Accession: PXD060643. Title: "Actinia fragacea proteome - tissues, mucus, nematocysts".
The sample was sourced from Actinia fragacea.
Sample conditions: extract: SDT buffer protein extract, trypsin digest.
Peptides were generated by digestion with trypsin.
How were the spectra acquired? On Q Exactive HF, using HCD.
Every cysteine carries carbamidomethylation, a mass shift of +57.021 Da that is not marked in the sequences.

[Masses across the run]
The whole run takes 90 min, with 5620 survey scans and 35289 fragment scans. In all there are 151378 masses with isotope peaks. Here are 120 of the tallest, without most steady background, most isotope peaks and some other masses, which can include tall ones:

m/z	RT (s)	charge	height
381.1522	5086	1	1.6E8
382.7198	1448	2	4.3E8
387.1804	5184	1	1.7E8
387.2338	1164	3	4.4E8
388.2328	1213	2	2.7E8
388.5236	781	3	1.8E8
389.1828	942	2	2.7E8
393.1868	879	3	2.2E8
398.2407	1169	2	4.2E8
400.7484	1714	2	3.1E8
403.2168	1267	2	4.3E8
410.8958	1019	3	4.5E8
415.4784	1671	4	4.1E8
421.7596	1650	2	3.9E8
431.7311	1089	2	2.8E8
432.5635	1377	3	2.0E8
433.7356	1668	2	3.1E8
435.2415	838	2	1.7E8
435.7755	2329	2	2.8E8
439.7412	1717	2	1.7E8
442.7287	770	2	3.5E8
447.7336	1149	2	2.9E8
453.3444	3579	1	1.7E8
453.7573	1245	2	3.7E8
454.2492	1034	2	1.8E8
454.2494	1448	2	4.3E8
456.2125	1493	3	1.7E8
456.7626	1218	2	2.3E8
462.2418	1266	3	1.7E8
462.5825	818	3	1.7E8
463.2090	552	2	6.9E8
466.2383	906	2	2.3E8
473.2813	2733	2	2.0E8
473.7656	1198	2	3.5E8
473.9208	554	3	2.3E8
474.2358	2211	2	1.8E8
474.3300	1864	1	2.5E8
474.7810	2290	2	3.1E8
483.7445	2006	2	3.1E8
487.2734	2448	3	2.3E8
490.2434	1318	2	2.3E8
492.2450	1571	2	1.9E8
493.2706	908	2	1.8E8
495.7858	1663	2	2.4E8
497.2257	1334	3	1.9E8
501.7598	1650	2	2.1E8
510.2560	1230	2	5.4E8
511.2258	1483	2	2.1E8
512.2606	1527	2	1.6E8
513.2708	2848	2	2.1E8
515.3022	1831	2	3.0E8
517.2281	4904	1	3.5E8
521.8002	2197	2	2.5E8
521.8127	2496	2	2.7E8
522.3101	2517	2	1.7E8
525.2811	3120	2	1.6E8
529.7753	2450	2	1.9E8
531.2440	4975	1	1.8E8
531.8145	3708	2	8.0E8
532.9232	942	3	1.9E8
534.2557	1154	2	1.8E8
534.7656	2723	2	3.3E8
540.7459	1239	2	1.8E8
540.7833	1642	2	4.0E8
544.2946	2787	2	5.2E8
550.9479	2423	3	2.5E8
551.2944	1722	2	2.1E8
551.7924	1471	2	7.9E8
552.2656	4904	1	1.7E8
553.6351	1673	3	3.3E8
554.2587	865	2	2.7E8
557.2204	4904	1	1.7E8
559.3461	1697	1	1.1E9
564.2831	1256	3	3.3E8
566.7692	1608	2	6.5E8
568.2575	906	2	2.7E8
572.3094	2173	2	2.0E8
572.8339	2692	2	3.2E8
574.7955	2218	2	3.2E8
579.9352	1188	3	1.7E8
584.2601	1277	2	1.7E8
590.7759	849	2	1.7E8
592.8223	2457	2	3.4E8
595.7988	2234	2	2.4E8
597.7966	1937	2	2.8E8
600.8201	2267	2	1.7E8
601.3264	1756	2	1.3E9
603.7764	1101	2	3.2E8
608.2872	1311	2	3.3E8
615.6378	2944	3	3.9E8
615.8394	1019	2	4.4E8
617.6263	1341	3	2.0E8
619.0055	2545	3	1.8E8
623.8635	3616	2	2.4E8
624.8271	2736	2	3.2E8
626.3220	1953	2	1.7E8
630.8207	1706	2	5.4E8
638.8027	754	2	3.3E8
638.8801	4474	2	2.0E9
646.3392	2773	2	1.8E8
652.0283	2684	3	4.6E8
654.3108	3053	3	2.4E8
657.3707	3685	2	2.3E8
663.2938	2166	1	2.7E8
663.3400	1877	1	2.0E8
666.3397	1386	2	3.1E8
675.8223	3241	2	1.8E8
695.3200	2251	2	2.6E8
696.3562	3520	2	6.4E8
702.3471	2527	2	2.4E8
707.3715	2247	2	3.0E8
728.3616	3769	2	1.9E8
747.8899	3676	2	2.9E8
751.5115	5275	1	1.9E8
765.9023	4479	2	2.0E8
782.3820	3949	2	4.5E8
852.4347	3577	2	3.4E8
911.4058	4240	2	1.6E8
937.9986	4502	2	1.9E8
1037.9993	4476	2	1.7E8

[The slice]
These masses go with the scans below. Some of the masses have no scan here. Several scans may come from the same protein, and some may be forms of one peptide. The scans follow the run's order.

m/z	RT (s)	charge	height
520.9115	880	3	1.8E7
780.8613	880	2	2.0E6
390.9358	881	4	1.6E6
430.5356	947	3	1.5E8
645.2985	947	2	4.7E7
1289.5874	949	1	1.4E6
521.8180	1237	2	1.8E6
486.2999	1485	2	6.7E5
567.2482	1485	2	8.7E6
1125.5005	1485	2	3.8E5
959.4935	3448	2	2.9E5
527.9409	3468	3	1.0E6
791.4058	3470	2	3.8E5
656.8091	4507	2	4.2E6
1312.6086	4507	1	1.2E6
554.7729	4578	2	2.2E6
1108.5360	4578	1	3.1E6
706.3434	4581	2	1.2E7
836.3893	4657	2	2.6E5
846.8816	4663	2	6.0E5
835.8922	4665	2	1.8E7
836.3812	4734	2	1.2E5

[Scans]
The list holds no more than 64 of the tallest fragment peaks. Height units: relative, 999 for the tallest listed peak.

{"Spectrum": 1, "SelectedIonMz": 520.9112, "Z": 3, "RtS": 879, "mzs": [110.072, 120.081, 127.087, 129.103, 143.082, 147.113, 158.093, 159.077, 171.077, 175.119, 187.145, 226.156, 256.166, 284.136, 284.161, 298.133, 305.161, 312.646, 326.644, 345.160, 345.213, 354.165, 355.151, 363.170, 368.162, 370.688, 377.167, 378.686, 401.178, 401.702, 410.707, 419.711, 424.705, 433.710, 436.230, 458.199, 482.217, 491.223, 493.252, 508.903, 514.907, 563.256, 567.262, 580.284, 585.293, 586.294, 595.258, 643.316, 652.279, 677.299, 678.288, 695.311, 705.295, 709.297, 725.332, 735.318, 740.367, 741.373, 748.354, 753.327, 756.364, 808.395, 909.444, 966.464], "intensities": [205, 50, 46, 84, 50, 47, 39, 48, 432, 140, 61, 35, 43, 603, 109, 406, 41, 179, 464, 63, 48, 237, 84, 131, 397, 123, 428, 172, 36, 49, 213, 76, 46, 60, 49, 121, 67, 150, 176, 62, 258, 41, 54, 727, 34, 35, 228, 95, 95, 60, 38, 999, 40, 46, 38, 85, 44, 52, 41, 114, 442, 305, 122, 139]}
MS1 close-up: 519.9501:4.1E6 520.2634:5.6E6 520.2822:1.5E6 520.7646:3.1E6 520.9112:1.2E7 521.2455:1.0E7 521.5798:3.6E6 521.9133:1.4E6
Rank 1: DREGHGTIDSGNFR - 0.99
Ions assigned: 175.119 (y1+); 436.230 (y3+); 493.252 (y4+); 580.284 (y5+); 695.311 (y6+); 808.395 (y7+); 909.444 (y8+); 966.464 (y9+); 401.178 (b3+); 458.199 (b4+); 595.258 (b5+); 298.133 (b5++); 652.279 (b6+); 326.644 (b6++); 753.327 (b7+); 377.167 (b7++); 433.710 (b8++); 491.223 (b9++); 158.093 (y1-NH3+); 305.161 (y2-NH3+); 677.299 (y6-H2O+); 678.288 (y6-NH3+); 735.318 (b7-H2O+); 368.162 (b7-H2O++); 424.705 (b8-H2O++); 482.217 (b9-H2O++); 567.262 (a5+); 725.332 (a7+); 514.907 (precursor-H2O+++); 159.077 (int(GT)); 110.072 (imm(H)); 120.081 (imm(F))

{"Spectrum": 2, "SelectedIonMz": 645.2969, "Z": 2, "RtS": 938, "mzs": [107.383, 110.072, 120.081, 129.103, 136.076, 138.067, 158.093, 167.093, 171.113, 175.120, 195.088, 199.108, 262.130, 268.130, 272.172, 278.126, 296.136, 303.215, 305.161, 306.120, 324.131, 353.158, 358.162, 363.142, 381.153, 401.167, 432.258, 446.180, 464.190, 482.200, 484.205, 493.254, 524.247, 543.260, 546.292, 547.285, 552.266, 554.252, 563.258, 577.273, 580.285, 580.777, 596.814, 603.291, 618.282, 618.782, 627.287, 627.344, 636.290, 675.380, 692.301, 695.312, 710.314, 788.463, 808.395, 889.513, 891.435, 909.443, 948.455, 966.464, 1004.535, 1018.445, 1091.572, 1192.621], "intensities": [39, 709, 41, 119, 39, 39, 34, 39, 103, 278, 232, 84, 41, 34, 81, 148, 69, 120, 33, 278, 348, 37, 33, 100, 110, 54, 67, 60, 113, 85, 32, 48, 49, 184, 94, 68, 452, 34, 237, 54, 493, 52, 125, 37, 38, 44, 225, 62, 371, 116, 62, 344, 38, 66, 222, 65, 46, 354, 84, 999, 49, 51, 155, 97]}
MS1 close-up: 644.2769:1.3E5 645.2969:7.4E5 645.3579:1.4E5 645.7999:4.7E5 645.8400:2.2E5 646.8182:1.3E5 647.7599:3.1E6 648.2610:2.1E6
Relative to scan 1, the neutral mass is about 271.13 Da lighter. Shared peaks include scan 1's y1+, y4+, y5+, y6+, y7+, y8+ and y9+. Shifted by that mass: that scan's b5+ to 324.131 (b3+ here), b6+ to 381.153 (b4+ here), b7+ to 482.200 (b5+ here).
Rank 1: EGHGTIDSGNFR - 0.99
Ions assigned: 175.120 (y1+); 493.254 (y4+); 580.285 (y5+); 695.312 (y6+); 808.395 (y7+); 909.443 (y8+); 966.464 (y9+); 552.266 (y10++); 580.777 (y11++); 324.131 (b3+); 381.153 (b4+); 482.200 (b5+); 710.314 (b7+); 158.093 (y1-NH3+); 305.161 (y2-NH3+); 563.258 (y5-NH3+); 891.435 (y8-H2O+); 948.455 (y9-H2O+); 543.260 (y10-H2O++); 306.120 (b3-H2O+); 363.142 (b4-H2O+); 464.190 (b5-H2O+); 577.273 (b6-H2O+); 692.301 (b7-H2O+); 296.136 (a3+); 353.158 (a4+); 636.290 (precursor-H2O++); 167.093 (int(GH-CO)); 195.088 (int(GH)); 110.072 (imm(H)); 120.081 (imm(F))

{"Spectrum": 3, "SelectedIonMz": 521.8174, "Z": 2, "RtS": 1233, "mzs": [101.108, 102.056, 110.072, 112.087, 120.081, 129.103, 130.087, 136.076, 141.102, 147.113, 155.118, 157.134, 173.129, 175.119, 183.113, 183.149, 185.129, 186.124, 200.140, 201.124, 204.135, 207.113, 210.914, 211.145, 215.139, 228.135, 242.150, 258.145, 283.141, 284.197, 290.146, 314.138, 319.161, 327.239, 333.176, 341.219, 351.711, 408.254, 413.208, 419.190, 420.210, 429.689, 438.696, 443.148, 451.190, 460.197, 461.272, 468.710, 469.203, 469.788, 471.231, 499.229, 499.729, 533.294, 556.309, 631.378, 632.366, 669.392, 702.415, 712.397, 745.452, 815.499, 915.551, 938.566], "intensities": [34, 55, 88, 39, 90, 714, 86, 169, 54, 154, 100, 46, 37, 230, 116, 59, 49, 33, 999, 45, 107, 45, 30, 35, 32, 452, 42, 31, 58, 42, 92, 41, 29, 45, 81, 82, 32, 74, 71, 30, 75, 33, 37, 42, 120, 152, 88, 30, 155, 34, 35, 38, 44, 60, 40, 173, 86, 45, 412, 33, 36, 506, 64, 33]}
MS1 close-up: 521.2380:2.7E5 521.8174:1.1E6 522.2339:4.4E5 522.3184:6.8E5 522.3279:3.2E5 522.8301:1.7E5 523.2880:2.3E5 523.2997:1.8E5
Rank 1: NIIAGLKGEK - 0.90
Ions assigned: 147.113 (y1+); 333.176 (y3+); 461.272 (y4+); 631.378 (y6+); 702.415 (y7+); 351.711 (y7++); 815.499 (y8+); 408.254 (y8++); 228.135 (b2+); 341.219 (b3+); 129.103 (y1-H2O+); 130.087 (y1-NH3+); 258.145 (y2-H2O+); 200.140 (a2+); 157.134 (int(IA-CO)); 185.129 (int(IA)); 186.124 (int(KG)); 242.150 (int(IAG)); 101.108 (imm(K)); 102.056 (imm(E))

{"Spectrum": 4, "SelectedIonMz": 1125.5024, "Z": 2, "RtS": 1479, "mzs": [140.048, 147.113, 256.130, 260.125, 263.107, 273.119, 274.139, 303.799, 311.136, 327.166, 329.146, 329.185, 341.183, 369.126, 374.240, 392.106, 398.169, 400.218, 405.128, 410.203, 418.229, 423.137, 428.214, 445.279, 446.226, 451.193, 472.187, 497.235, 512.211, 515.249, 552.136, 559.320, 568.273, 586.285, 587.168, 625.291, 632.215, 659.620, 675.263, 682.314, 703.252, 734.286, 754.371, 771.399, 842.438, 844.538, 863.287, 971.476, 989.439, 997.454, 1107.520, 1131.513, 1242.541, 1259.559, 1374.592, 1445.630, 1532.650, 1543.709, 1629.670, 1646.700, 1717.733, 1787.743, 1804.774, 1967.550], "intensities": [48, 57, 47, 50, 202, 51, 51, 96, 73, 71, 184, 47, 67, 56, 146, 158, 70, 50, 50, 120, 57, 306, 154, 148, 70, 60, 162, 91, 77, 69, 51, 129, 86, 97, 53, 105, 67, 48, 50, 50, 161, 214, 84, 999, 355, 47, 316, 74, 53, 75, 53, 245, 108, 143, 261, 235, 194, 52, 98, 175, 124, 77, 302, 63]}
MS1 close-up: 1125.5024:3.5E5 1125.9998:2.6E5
Rank 1: TASSVSANSADQCEAPDNANIK - 0.99
Ions assigned: 147.113 (y1+); 374.240 (y3+); 445.279 (y4+); 559.320 (y5+); 771.399 (y7+); 842.438 (y8+); 971.476 (y9+); 1131.513 (y10+); 1259.559 (y11+); 1374.592 (y12+); 1445.630 (y13+); 1532.650 (y14+); 1646.700 (y15+); 1717.733 (y16+); 1804.774 (y17+); 260.125 (b3+); 446.226 (b5+); 754.371 (y7-NH3+); 1242.541 (y11-NH3+); 1629.670 (y15-NH3+); 329.146 (b4-H2O+); 428.214 (b5-H2O+); 515.249 (b6-H2O+); 586.285 (b7-H2O+); 418.229 (a5+); 256.130 (int(SSV-H2O)); 273.119 (int(SAN)); 274.139 (int(SSV)); 398.169 (int(APDN)); 512.211 (int(PDNAN)); 625.291 (int(PDNANI))

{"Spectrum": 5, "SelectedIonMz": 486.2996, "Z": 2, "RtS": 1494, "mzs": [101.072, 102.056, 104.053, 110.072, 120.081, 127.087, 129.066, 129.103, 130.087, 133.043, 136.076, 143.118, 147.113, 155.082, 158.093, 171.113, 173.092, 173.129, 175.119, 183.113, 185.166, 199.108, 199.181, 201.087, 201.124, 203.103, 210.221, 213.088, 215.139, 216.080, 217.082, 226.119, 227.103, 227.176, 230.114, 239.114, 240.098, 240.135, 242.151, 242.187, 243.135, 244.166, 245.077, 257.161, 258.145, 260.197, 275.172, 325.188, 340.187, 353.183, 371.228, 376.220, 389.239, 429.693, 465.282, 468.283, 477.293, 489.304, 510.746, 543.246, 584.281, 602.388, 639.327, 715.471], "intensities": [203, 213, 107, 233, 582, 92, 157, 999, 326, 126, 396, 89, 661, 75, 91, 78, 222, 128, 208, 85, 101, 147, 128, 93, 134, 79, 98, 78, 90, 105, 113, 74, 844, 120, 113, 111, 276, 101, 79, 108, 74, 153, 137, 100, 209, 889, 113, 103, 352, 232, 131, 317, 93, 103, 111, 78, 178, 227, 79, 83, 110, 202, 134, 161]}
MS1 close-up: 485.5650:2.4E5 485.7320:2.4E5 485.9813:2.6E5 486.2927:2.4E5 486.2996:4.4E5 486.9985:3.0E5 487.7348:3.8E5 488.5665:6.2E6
Rank 1: QQLLITQK - 0.98
Ions assigned: 147.113 (y1+); 275.172 (y2+); 376.220 (y3+); 489.304 (y4+); 602.388 (y5+); 715.471 (y6+); 129.103 (y1-H2O+); 130.087 (y1-NH3+); 257.161 (y2-H2O+); 258.145 (y2-NH3+); 239.114 (b2-H2O+); 240.098 (b2-NH3+); 353.183 (b3-NH3+); 465.282 (b4-H2O+); 101.072 (a1+); 477.293 (precursor-H2O++)

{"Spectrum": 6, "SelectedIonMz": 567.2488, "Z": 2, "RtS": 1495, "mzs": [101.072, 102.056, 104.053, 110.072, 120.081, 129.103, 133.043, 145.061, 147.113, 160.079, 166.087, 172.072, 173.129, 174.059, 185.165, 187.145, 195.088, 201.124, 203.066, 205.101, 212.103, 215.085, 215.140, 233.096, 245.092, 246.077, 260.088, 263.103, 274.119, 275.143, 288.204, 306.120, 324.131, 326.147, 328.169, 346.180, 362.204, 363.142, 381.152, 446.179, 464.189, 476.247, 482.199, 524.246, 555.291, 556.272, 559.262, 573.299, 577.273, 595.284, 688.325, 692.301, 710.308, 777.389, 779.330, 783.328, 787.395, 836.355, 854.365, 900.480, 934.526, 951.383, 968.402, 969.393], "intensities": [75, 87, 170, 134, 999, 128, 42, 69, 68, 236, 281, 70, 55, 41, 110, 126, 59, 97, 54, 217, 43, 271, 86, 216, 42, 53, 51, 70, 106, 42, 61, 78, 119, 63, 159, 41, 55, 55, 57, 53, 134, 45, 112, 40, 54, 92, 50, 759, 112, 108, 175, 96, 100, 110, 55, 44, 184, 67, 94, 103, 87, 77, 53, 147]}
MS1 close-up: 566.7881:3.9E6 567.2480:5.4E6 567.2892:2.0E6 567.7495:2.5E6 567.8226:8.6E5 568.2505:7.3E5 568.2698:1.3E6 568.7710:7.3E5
Compared with scan 2, the neutral mass is about 156.10 Da lighter. The peaks in common include that scan's b3+, b4+, b5+ and b7+.
Rank 1: EGHGTIDSGNF - 0.99
Ions assigned: 166.087 (y1+); 324.131 (b3+); 381.152 (b4+); 482.199 (b5+); 595.284 (b6+); 710.308 (b7+); 854.365 (b9+); 968.402 (b10+); 263.103 (y2-NH3+); 306.120 (b3-H2O+); 363.142 (b4-H2O+); 464.189 (b5-H2O+); 577.273 (b6-H2O+); 692.301 (b7-H2O+); 779.330 (b8-H2O+); 836.355 (b9-H2O+); 951.383 (b10-NH3+); 102.056 (a1+); 260.088 (int(DSG)); 110.072 (imm(H)); 120.081 (imm(F))

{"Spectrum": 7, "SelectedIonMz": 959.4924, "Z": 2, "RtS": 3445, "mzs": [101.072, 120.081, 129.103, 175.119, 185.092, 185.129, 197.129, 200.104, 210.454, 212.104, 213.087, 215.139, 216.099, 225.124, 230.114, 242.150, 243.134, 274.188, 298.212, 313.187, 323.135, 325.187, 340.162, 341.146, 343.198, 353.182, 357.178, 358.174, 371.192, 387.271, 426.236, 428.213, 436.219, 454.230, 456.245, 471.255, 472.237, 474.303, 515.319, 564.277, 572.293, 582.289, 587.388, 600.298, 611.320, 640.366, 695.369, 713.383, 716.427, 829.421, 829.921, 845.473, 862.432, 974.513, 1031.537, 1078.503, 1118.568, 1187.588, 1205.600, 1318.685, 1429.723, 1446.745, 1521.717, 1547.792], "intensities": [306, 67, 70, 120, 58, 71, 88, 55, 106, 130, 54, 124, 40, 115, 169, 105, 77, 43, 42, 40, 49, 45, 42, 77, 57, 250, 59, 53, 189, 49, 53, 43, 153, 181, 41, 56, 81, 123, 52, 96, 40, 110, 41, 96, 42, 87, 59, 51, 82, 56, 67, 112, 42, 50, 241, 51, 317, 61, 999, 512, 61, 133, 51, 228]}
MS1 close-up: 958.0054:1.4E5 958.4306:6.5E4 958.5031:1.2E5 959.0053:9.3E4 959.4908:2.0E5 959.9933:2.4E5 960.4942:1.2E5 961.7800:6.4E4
Rank 1: no reliable match

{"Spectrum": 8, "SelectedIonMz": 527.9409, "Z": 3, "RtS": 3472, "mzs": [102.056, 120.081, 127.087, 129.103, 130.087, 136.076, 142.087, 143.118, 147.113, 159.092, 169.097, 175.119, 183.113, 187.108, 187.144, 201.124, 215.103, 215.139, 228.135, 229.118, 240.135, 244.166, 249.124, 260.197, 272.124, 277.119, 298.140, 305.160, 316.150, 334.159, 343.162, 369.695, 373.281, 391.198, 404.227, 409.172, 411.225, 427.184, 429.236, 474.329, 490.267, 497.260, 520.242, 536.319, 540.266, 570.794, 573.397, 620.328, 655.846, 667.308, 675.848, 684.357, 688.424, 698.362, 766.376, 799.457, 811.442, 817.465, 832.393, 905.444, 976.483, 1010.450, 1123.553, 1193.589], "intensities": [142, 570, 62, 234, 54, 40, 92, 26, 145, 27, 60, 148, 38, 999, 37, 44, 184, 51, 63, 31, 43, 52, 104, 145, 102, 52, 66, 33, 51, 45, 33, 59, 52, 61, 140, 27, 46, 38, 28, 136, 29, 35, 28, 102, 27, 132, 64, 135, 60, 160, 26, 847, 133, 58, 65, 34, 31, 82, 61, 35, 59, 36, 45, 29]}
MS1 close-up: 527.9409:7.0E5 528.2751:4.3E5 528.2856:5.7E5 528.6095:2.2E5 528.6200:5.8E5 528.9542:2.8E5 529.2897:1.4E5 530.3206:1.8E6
Rank 1: DVGAVFADRDTLFR - 0.99
Ions assigned: 175.119 (y1+); 536.319 (y4+); 404.227 (y6++); 497.260 (y8++); 570.794 (y9++); 620.328 (y10++); 655.846 (y11++); 684.357 (y12++); 215.103 (b2+); 272.124 (b3+); 343.162 (b4+); 305.160 (y2-NH3+); 905.444 (y7-NH3+); 976.483 (y8-NH3+); 1123.553 (y9-NH3+); 675.848 (y12-NH3++); 187.108 (a2+); 187.144 (int(TL-CO)); 215.139 (int(TL)); 228.135 (int(VGA)); 120.081 (imm(F))

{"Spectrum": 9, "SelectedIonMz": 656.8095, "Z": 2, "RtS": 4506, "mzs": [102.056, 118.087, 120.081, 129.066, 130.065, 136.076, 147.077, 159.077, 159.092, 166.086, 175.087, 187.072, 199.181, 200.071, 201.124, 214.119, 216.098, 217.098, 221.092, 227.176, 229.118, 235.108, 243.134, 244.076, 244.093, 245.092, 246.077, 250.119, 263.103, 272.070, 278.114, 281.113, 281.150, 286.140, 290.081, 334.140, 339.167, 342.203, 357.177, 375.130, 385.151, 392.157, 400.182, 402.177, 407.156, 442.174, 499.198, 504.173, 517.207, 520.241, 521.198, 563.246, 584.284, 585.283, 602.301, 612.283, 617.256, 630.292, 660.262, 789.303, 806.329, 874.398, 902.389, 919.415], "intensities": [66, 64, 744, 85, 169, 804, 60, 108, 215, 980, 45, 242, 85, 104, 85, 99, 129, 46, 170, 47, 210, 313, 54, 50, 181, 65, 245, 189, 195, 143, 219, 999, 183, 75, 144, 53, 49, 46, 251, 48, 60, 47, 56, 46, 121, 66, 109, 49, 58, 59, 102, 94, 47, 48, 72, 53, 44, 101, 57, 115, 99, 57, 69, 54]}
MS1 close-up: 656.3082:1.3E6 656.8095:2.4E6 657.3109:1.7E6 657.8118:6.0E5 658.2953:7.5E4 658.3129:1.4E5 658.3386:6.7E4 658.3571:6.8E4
Rank 1: GEVNYNELIDF - 0.99
Ions assigned: 166.086 (y1+); 281.113 (y2+); 187.072 (b2+); 286.140 (b3+); 400.182 (b4+); 563.246 (b5+); 806.329 (b7+); 919.415 (b8+); 263.103 (y2-H2O+); 660.262 (b6-NH3+); 789.303 (b7-NH3+); 902.389 (b8-NH3+); 159.077 (a2+); 199.181 (int(LI-CO)); 201.124 (int(EV-CO)); 214.119 (int(VN)); 216.098 (int(NE-CO)); 227.176 (int(LI)); 229.118 (int(EV)); 243.134 (int(EL)); 244.093 (int(NE)); 250.119 (int(NY-CO)); 278.114 (int(NY)); 339.167 (int(NEL-H2O)); 342.203 (int(LID)); 357.177 (int(NEL)); 392.157 (int(NYN)); 407.156 (int(YNE)); 520.241 (int(YNEL)); 521.198 (int(NYNE)); 102.056 (imm(E)); 120.081 (imm(F)); 136.076 (imm(Y))

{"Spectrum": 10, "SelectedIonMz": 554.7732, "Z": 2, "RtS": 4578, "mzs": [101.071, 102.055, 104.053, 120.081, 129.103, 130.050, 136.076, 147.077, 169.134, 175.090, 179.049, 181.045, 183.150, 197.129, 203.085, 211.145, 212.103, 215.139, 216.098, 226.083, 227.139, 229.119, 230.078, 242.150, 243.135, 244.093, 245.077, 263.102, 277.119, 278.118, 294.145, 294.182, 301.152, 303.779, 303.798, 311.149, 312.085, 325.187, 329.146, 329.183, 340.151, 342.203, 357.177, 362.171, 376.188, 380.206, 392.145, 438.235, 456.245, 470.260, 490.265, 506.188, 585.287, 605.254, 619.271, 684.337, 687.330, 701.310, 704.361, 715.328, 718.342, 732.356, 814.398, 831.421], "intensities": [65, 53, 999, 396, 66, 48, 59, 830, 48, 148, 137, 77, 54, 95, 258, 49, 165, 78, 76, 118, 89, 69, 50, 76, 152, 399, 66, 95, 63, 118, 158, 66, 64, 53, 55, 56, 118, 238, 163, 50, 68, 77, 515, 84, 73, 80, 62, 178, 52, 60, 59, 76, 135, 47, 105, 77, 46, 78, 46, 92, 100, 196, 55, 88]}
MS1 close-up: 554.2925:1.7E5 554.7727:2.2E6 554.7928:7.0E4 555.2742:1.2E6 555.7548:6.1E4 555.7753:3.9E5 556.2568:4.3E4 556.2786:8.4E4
Rank 1: NELIDFVMAG - 0.99
Ions assigned: 147.077 (y2+); 278.118 (y3+); 244.093 (b2+); 357.177 (b3+); 470.260 (b4+); 585.287 (b5+); 732.356 (b6+); 831.421 (b7+); 226.083 (b2-H2O+); 340.151 (b3-NH3+); 715.328 (b6-NH3+); 814.398 (b7-NH3+); 216.098 (a2+); 329.183 (a3+); 704.361 (a6+); 175.090 (int(MA-CO)); 203.085 (int(MA)); 215.139 (int(EL-CO)); 229.119 (int(ID)); 243.135 (int(EL)); 263.102 (int(DF)); 342.203 (int(LID)); 362.171 (int(DFV)); 376.188 (int(IDF)); 102.055 (imm(E)); 104.053 (imm(M)); 120.081 (imm(F))

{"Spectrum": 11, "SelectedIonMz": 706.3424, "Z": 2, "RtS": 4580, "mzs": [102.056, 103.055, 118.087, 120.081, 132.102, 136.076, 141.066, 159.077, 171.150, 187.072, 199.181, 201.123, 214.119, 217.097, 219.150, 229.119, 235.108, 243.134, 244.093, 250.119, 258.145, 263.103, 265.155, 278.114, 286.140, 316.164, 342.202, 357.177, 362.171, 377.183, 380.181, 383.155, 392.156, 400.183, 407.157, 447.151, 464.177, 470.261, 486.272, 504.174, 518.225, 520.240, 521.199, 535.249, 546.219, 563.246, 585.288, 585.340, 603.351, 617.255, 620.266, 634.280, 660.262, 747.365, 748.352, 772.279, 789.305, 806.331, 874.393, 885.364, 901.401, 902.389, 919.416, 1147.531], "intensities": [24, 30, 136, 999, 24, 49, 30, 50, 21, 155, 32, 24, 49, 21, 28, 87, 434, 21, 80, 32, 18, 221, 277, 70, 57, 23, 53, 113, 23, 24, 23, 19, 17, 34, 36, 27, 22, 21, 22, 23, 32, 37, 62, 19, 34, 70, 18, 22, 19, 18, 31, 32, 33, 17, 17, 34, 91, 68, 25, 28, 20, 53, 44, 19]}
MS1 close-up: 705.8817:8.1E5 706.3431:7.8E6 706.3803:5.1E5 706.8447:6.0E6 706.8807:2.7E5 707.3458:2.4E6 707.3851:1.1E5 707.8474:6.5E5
Against scan 9, this peptide measures about 99.07 Da heavier. The peaks in common include scan 9's b2+, b3+, b4+, b5+, b7+ and b8+. Shifted by that mass: scan 9's y1+ to 265.155 (y2+ here), y2+ to 380.181 (y3+ here).
Rank 1: GEVNYNELIDFV - 0.99
Ions assigned: 118.087 (y1+); 265.155 (y2+); 380.181 (y3+); 187.072 (b2+); 286.140 (b3+); 400.183 (b4+); 563.246 (b5+); 806.331 (b7+); 919.416 (b8+); 1147.531 (b10+); 362.171 (y3-H2O+); 383.155 (b4-NH3+); 546.219 (b5-NH3+); 660.262 (b6-NH3+); 789.305 (b7-NH3+); 901.401 (b8-H2O+); 902.389 (b8-NH3+); 159.077 (a2+); 258.145 (a3+); 535.249 (a5+); 201.123 (int(EV-CO)); 214.119 (int(VN)); 229.119 (int(EV)); 235.108 (int(DF-CO)); 243.134 (int(EL)); 244.093 (int(NE)); 250.119 (int(NY-CO)); 263.103 (int(DF)); 278.114 (int(NY)); 342.202 (int(LID)); 357.177 (int(NEL)); 377.183 (int(VNY)); 392.156 (int(NYN)); 407.157 (int(YNE)); 470.261 (int(NELI)); 520.240 (int(YNEL)); 521.199 (int(NYNE)); 102.056 (imm(E)); 120.081 (imm(F)); 136.076 (imm(Y))

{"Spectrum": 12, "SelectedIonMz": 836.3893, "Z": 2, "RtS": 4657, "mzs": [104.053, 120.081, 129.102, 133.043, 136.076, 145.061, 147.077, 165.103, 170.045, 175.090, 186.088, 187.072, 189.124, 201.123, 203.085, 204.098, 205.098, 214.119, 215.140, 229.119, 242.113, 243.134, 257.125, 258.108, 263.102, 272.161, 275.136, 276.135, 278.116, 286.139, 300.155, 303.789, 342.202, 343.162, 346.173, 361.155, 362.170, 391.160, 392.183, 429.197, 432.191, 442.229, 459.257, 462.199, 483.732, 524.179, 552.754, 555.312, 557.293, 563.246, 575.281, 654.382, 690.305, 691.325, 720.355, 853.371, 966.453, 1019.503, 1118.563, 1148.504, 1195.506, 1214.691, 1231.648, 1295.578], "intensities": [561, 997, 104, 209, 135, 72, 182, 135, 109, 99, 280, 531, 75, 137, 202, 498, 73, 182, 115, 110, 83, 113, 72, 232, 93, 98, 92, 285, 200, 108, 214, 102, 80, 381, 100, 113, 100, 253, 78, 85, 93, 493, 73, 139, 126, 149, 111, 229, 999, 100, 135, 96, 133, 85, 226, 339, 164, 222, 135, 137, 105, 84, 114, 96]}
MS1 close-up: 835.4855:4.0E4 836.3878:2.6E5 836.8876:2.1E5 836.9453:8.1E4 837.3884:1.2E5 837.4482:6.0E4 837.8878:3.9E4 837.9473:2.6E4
Compared with scan 11, this peptide measures about 260.09 Da heavier. The peaks in common include that scan's b2+, b3+ and b5+.
Rank 1: GEVNYN[Deamidated]ELIDFVMAG - 0.65
Ions assigned: 147.077 (y2+); 278.116 (y3+); 187.072 (b2+); 286.139 (b3+); 563.246 (b5+); 1148.504 (b10+); 1295.578 (b11+); 342.202 (int(LID)); 343.162 (int(EVN)); 362.170 (int(DFV)); 104.053 (imm(M)); 120.081 (imm(F)); 136.076 (imm(Y))

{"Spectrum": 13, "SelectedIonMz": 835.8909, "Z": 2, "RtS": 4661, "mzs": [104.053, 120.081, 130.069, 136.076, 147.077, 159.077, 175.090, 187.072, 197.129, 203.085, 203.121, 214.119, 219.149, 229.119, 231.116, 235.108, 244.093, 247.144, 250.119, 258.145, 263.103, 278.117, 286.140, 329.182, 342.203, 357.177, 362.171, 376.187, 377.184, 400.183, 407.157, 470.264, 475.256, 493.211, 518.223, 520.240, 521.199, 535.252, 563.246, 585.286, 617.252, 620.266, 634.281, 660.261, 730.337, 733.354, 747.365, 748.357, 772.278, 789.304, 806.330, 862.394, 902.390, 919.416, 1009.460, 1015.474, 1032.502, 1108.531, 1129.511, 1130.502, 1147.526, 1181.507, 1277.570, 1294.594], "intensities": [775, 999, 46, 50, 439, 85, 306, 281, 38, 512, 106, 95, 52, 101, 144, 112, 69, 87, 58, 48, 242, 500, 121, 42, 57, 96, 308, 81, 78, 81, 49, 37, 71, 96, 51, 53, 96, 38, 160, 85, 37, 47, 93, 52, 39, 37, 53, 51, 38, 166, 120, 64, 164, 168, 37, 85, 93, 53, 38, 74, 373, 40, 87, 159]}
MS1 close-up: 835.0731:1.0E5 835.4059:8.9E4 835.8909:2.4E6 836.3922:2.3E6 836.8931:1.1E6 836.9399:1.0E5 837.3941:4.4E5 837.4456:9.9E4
Compared with scan 11, the neutral mass is about 259.10 Da heavier. Recurring here: scan 11's b2+, b3+, b4+, b5+, b7+, b8+ and b10+. Shifted by that mass: scan 11's y1+ to 377.184 (y4+ here).
Rank 1: GEVNYNELIDFVMAG - 0.99
Ions assigned: 147.077 (y2+); 278.117 (y3+); 377.184 (y4+); 1108.531 (y10+); 187.072 (b2+); 286.140 (b3+); 400.183 (b4+); 563.246 (b5+); 806.330 (b7+); 919.416 (b8+); 1032.502 (b9+); 1147.526 (b10+); 1294.594 (b11+); 660.261 (b6-NH3+); 789.304 (b7-NH3+); 902.390 (b8-NH3+); 1015.474 (b9-NH3+); 1129.511 (b10-H2O+); 1130.502 (b10-NH3+); 1277.570 (b11-NH3+); 159.077 (a2+); 258.145 (a3+); 535.252 (a5+); 175.090 (int(MA-CO)); 203.085 (int(MA)); 203.121 (int(VM-CO)); 214.119 (int(VN)); 219.149 (int(FV-CO)); 229.119 (int(EV)); 231.116 (int(VM)); 235.108 (int(DF-CO)); 244.093 (int(NE)); 247.144 (int(FV)); 263.103 (int(DF)); 342.203 (int(LID)); 357.177 (int(NEL)); 362.171 (int(DFV)); 376.187 (int(IDF)); 407.157 (int(YNE)); 470.264 (int(NELI)); 475.256 (int(IDFV)); 493.211 (int(DFVM)); 520.240 (int(YNEL)); 521.199 (int(NYNE)); 104.053 (imm(M)); 120.081 (imm(F)); 136.076 (imm(Y))

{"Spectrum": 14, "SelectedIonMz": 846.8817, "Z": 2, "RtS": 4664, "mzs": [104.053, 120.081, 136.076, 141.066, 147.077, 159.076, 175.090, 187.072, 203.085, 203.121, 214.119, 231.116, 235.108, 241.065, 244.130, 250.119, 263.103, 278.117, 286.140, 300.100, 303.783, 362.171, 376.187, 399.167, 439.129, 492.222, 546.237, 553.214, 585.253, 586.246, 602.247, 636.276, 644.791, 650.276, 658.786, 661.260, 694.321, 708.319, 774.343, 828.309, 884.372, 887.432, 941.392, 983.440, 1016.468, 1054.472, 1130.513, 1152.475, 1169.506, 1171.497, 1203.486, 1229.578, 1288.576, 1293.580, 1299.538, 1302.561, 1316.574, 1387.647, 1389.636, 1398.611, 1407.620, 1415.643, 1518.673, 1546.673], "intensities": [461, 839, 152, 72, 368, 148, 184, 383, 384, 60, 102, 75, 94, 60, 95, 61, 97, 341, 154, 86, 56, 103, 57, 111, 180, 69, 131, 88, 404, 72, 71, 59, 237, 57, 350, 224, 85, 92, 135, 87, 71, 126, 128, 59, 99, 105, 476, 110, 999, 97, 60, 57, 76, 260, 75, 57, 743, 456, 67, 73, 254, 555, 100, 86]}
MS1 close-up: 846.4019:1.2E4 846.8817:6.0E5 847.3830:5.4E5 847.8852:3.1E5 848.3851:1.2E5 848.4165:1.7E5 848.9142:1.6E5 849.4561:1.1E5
Against scan 13, this peptide measures about 21.98 Da heavier. Shared peaks include scan 13's b2+, b3+, y2+ and y3+. Shifted by that mass: that scan's b10+ to 1169.506, b11+ to 1316.574, y10+ to 1130.513.
Rank 1: GEVNYNELIDFVMAG, carrying a sodium ion in place of a proton (+21.982 Da) at an undetermined site - 0.90
Ions assigned: 147.077 (y2+); 278.117 (y3+); 661.260 (y6+); 774.343 (y7+); 887.432 (y8+); 1016.468 (y9+); 1130.513 (y10+); 1293.580 (y11+); 1407.620 (y12+); 187.072 (b2+); 286.140 (b3+); 1169.506 (b10+); 1316.574 (b11+); 1415.643 (b12+); 1546.673 (b13+); 1152.475 (b10-NH3+); 1299.538 (b11-NH3+); 1398.611 (b12-NH3+); 159.076 (a2+); 1288.576 (a11+); 1387.647 (a12+); 175.090 (int(MA-CO)); 203.085 (int(MA)); 203.121 (int(VM-CO)); 214.119 (int(VN)); 231.116 (int(VM)); 104.053 (imm(M)); 120.081 (imm(F)); 136.076 (imm(Y))

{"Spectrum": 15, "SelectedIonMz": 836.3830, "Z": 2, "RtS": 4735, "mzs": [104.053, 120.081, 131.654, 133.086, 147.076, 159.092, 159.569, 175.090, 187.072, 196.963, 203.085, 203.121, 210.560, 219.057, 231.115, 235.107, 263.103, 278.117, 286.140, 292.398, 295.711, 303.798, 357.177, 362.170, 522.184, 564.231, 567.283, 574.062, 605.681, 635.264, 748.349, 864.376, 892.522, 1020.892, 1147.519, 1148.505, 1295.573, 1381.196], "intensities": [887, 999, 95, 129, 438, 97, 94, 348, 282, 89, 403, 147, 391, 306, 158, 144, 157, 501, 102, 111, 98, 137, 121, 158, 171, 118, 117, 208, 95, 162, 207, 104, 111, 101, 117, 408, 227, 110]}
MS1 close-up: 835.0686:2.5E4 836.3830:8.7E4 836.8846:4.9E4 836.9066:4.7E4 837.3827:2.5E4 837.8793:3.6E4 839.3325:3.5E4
Relative to scan 13, this peptide measures about 0.98 Da heavier. The peaks in common include scan 13's b2+, b3+, y2+ and y3+. Shifted by that mass: that scan's b5+ to 564.231, b10+ to 1148.505, b11+ to 1295.573.
Rank 1: GEVN[Deamidated]YNELIDFVMAG - 0.85; GEVNYN[Deamidated]ELIDFVMAG - 0.10
Localization is not certain.
Ions assigned for the first candidate: 147.076 (y2+); 278.117 (y3+); 187.072 (b2+); 286.140 (b3+); 564.231 (b5+); 1148.505 (b10+); 1295.573 (b11+); 175.090 (int(MA-CO)); 203.085 (int(MA)); 203.121 (int(VM-CO)); 231.115 (int(VM)); 235.107 (int(DF-CO)); 263.103 (int(DF)); 357.177 (int(NEL)); 362.170 (int(DFV)); 522.184 (int(N[Deamidated]YNE)); 104.053 (imm(M)); 120.081 (imm(F))

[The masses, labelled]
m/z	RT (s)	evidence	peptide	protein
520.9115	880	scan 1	DREGHGTIDSGNFR	Myosin-2 essential light chain-like (A0A6P8J4P7)
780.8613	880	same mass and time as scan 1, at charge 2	DREGHGTIDSGNFR	Myosin-2 essential light chain-like (A0A6P8J4P7)
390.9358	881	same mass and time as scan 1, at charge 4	DREGHGTIDSGNFR	Myosin-2 essential light chain-like (A0A6P8J4P7)
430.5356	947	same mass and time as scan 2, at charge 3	EGHGTIDSGNFR	Myosin-2 essential light chain-like (A0A6P8J4P7)
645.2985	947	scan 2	EGHGTIDSGNFR	Myosin-2 essential light chain-like (A0A6P8J4P7)
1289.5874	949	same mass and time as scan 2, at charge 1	EGHGTIDSGNFR	Myosin-2 essential light chain-like (A0A6P8J4P7)
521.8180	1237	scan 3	NIIAGLKGEK	Glyoxylate reductase/hydroxypyruvate reductase (A0A6P8H3Z9)
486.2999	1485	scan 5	QQLLITQK	Early endosome antigen 1-like (A0A6P8IPU7)
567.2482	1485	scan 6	EGHGTIDSGNF	Myosin-2 essential light chain-like (A0A6P8J4P7)
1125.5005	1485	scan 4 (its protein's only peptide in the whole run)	TASSVSANSADQCEAPDNANIK	Balbiani ring protein 3-like (A0A6P8I7A4) (rests on one peptide)
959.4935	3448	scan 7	unknown	-
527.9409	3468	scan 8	DVGAVFADRDTLFR	Glyoxylate reductase/hydroxypyruvate reductase (A0A6P8H3Z9)
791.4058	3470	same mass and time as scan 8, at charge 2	DVGAVFADRDTLFR	Glyoxylate reductase/hydroxypyruvate reductase (A0A6P8H3Z9)
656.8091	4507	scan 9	GEVNYNELIDF	Myosin-2 essential light chain-like (A0A6P8J4P7)
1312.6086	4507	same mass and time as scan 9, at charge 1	GEVNYNELIDF	Myosin-2 essential light chain-like (A0A6P8J4P7)
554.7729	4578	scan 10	NELIDFVMAG	Myosin-2 essential light chain-like (A0A6P8J4P7)
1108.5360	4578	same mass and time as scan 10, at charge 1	NELIDFVMAG	Myosin-2 essential light chain-like (A0A6P8J4P7)
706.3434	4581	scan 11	GEVNYNELIDFV	Myosin-2 essential light chain-like (A0A6P8J4P7)
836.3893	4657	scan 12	GEVNYN[Deamidated]ELIDFVMAG (uncertain)	Myosin-2 essential light chain-like (A0A6P8J4P7), if the peptide is right
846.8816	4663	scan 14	GEVNYNELIDFVMAG plus a sodium ion in place of a proton (+21.982 Da), site not determined	Myosin-2 essential light chain-like (A0A6P8J4P7)
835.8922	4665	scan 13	GEVNYNELIDFVMAG	Myosin-2 essential light chain-like (A0A6P8J4P7)
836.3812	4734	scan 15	GEVN[Deamidated]YNELIDFVMAG (site uncertain)	Myosin-2 essential light chain-like (A0A6P8J4P7)

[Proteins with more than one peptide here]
- Scans 1, 2, 6, 9, 10, 11, 13, 14 and 15: 7 peptides of Myosin-2 essential light chain-like (LOC116306524, A0A6P8J4P7, Actinia tenebrosa). These scans cover residues 92-105 and 134-148 of its 148 residues. Scan 12 may belong here too.
- Scans 3 and 8: 2 peptides of Glyoxylate reductase/hydroxypyruvate reductase (LOC116287637, A0A6P8H3Z9, Actinia tenebrosa). These scans cover residues 189-202 and 307-316 of its 323 residues.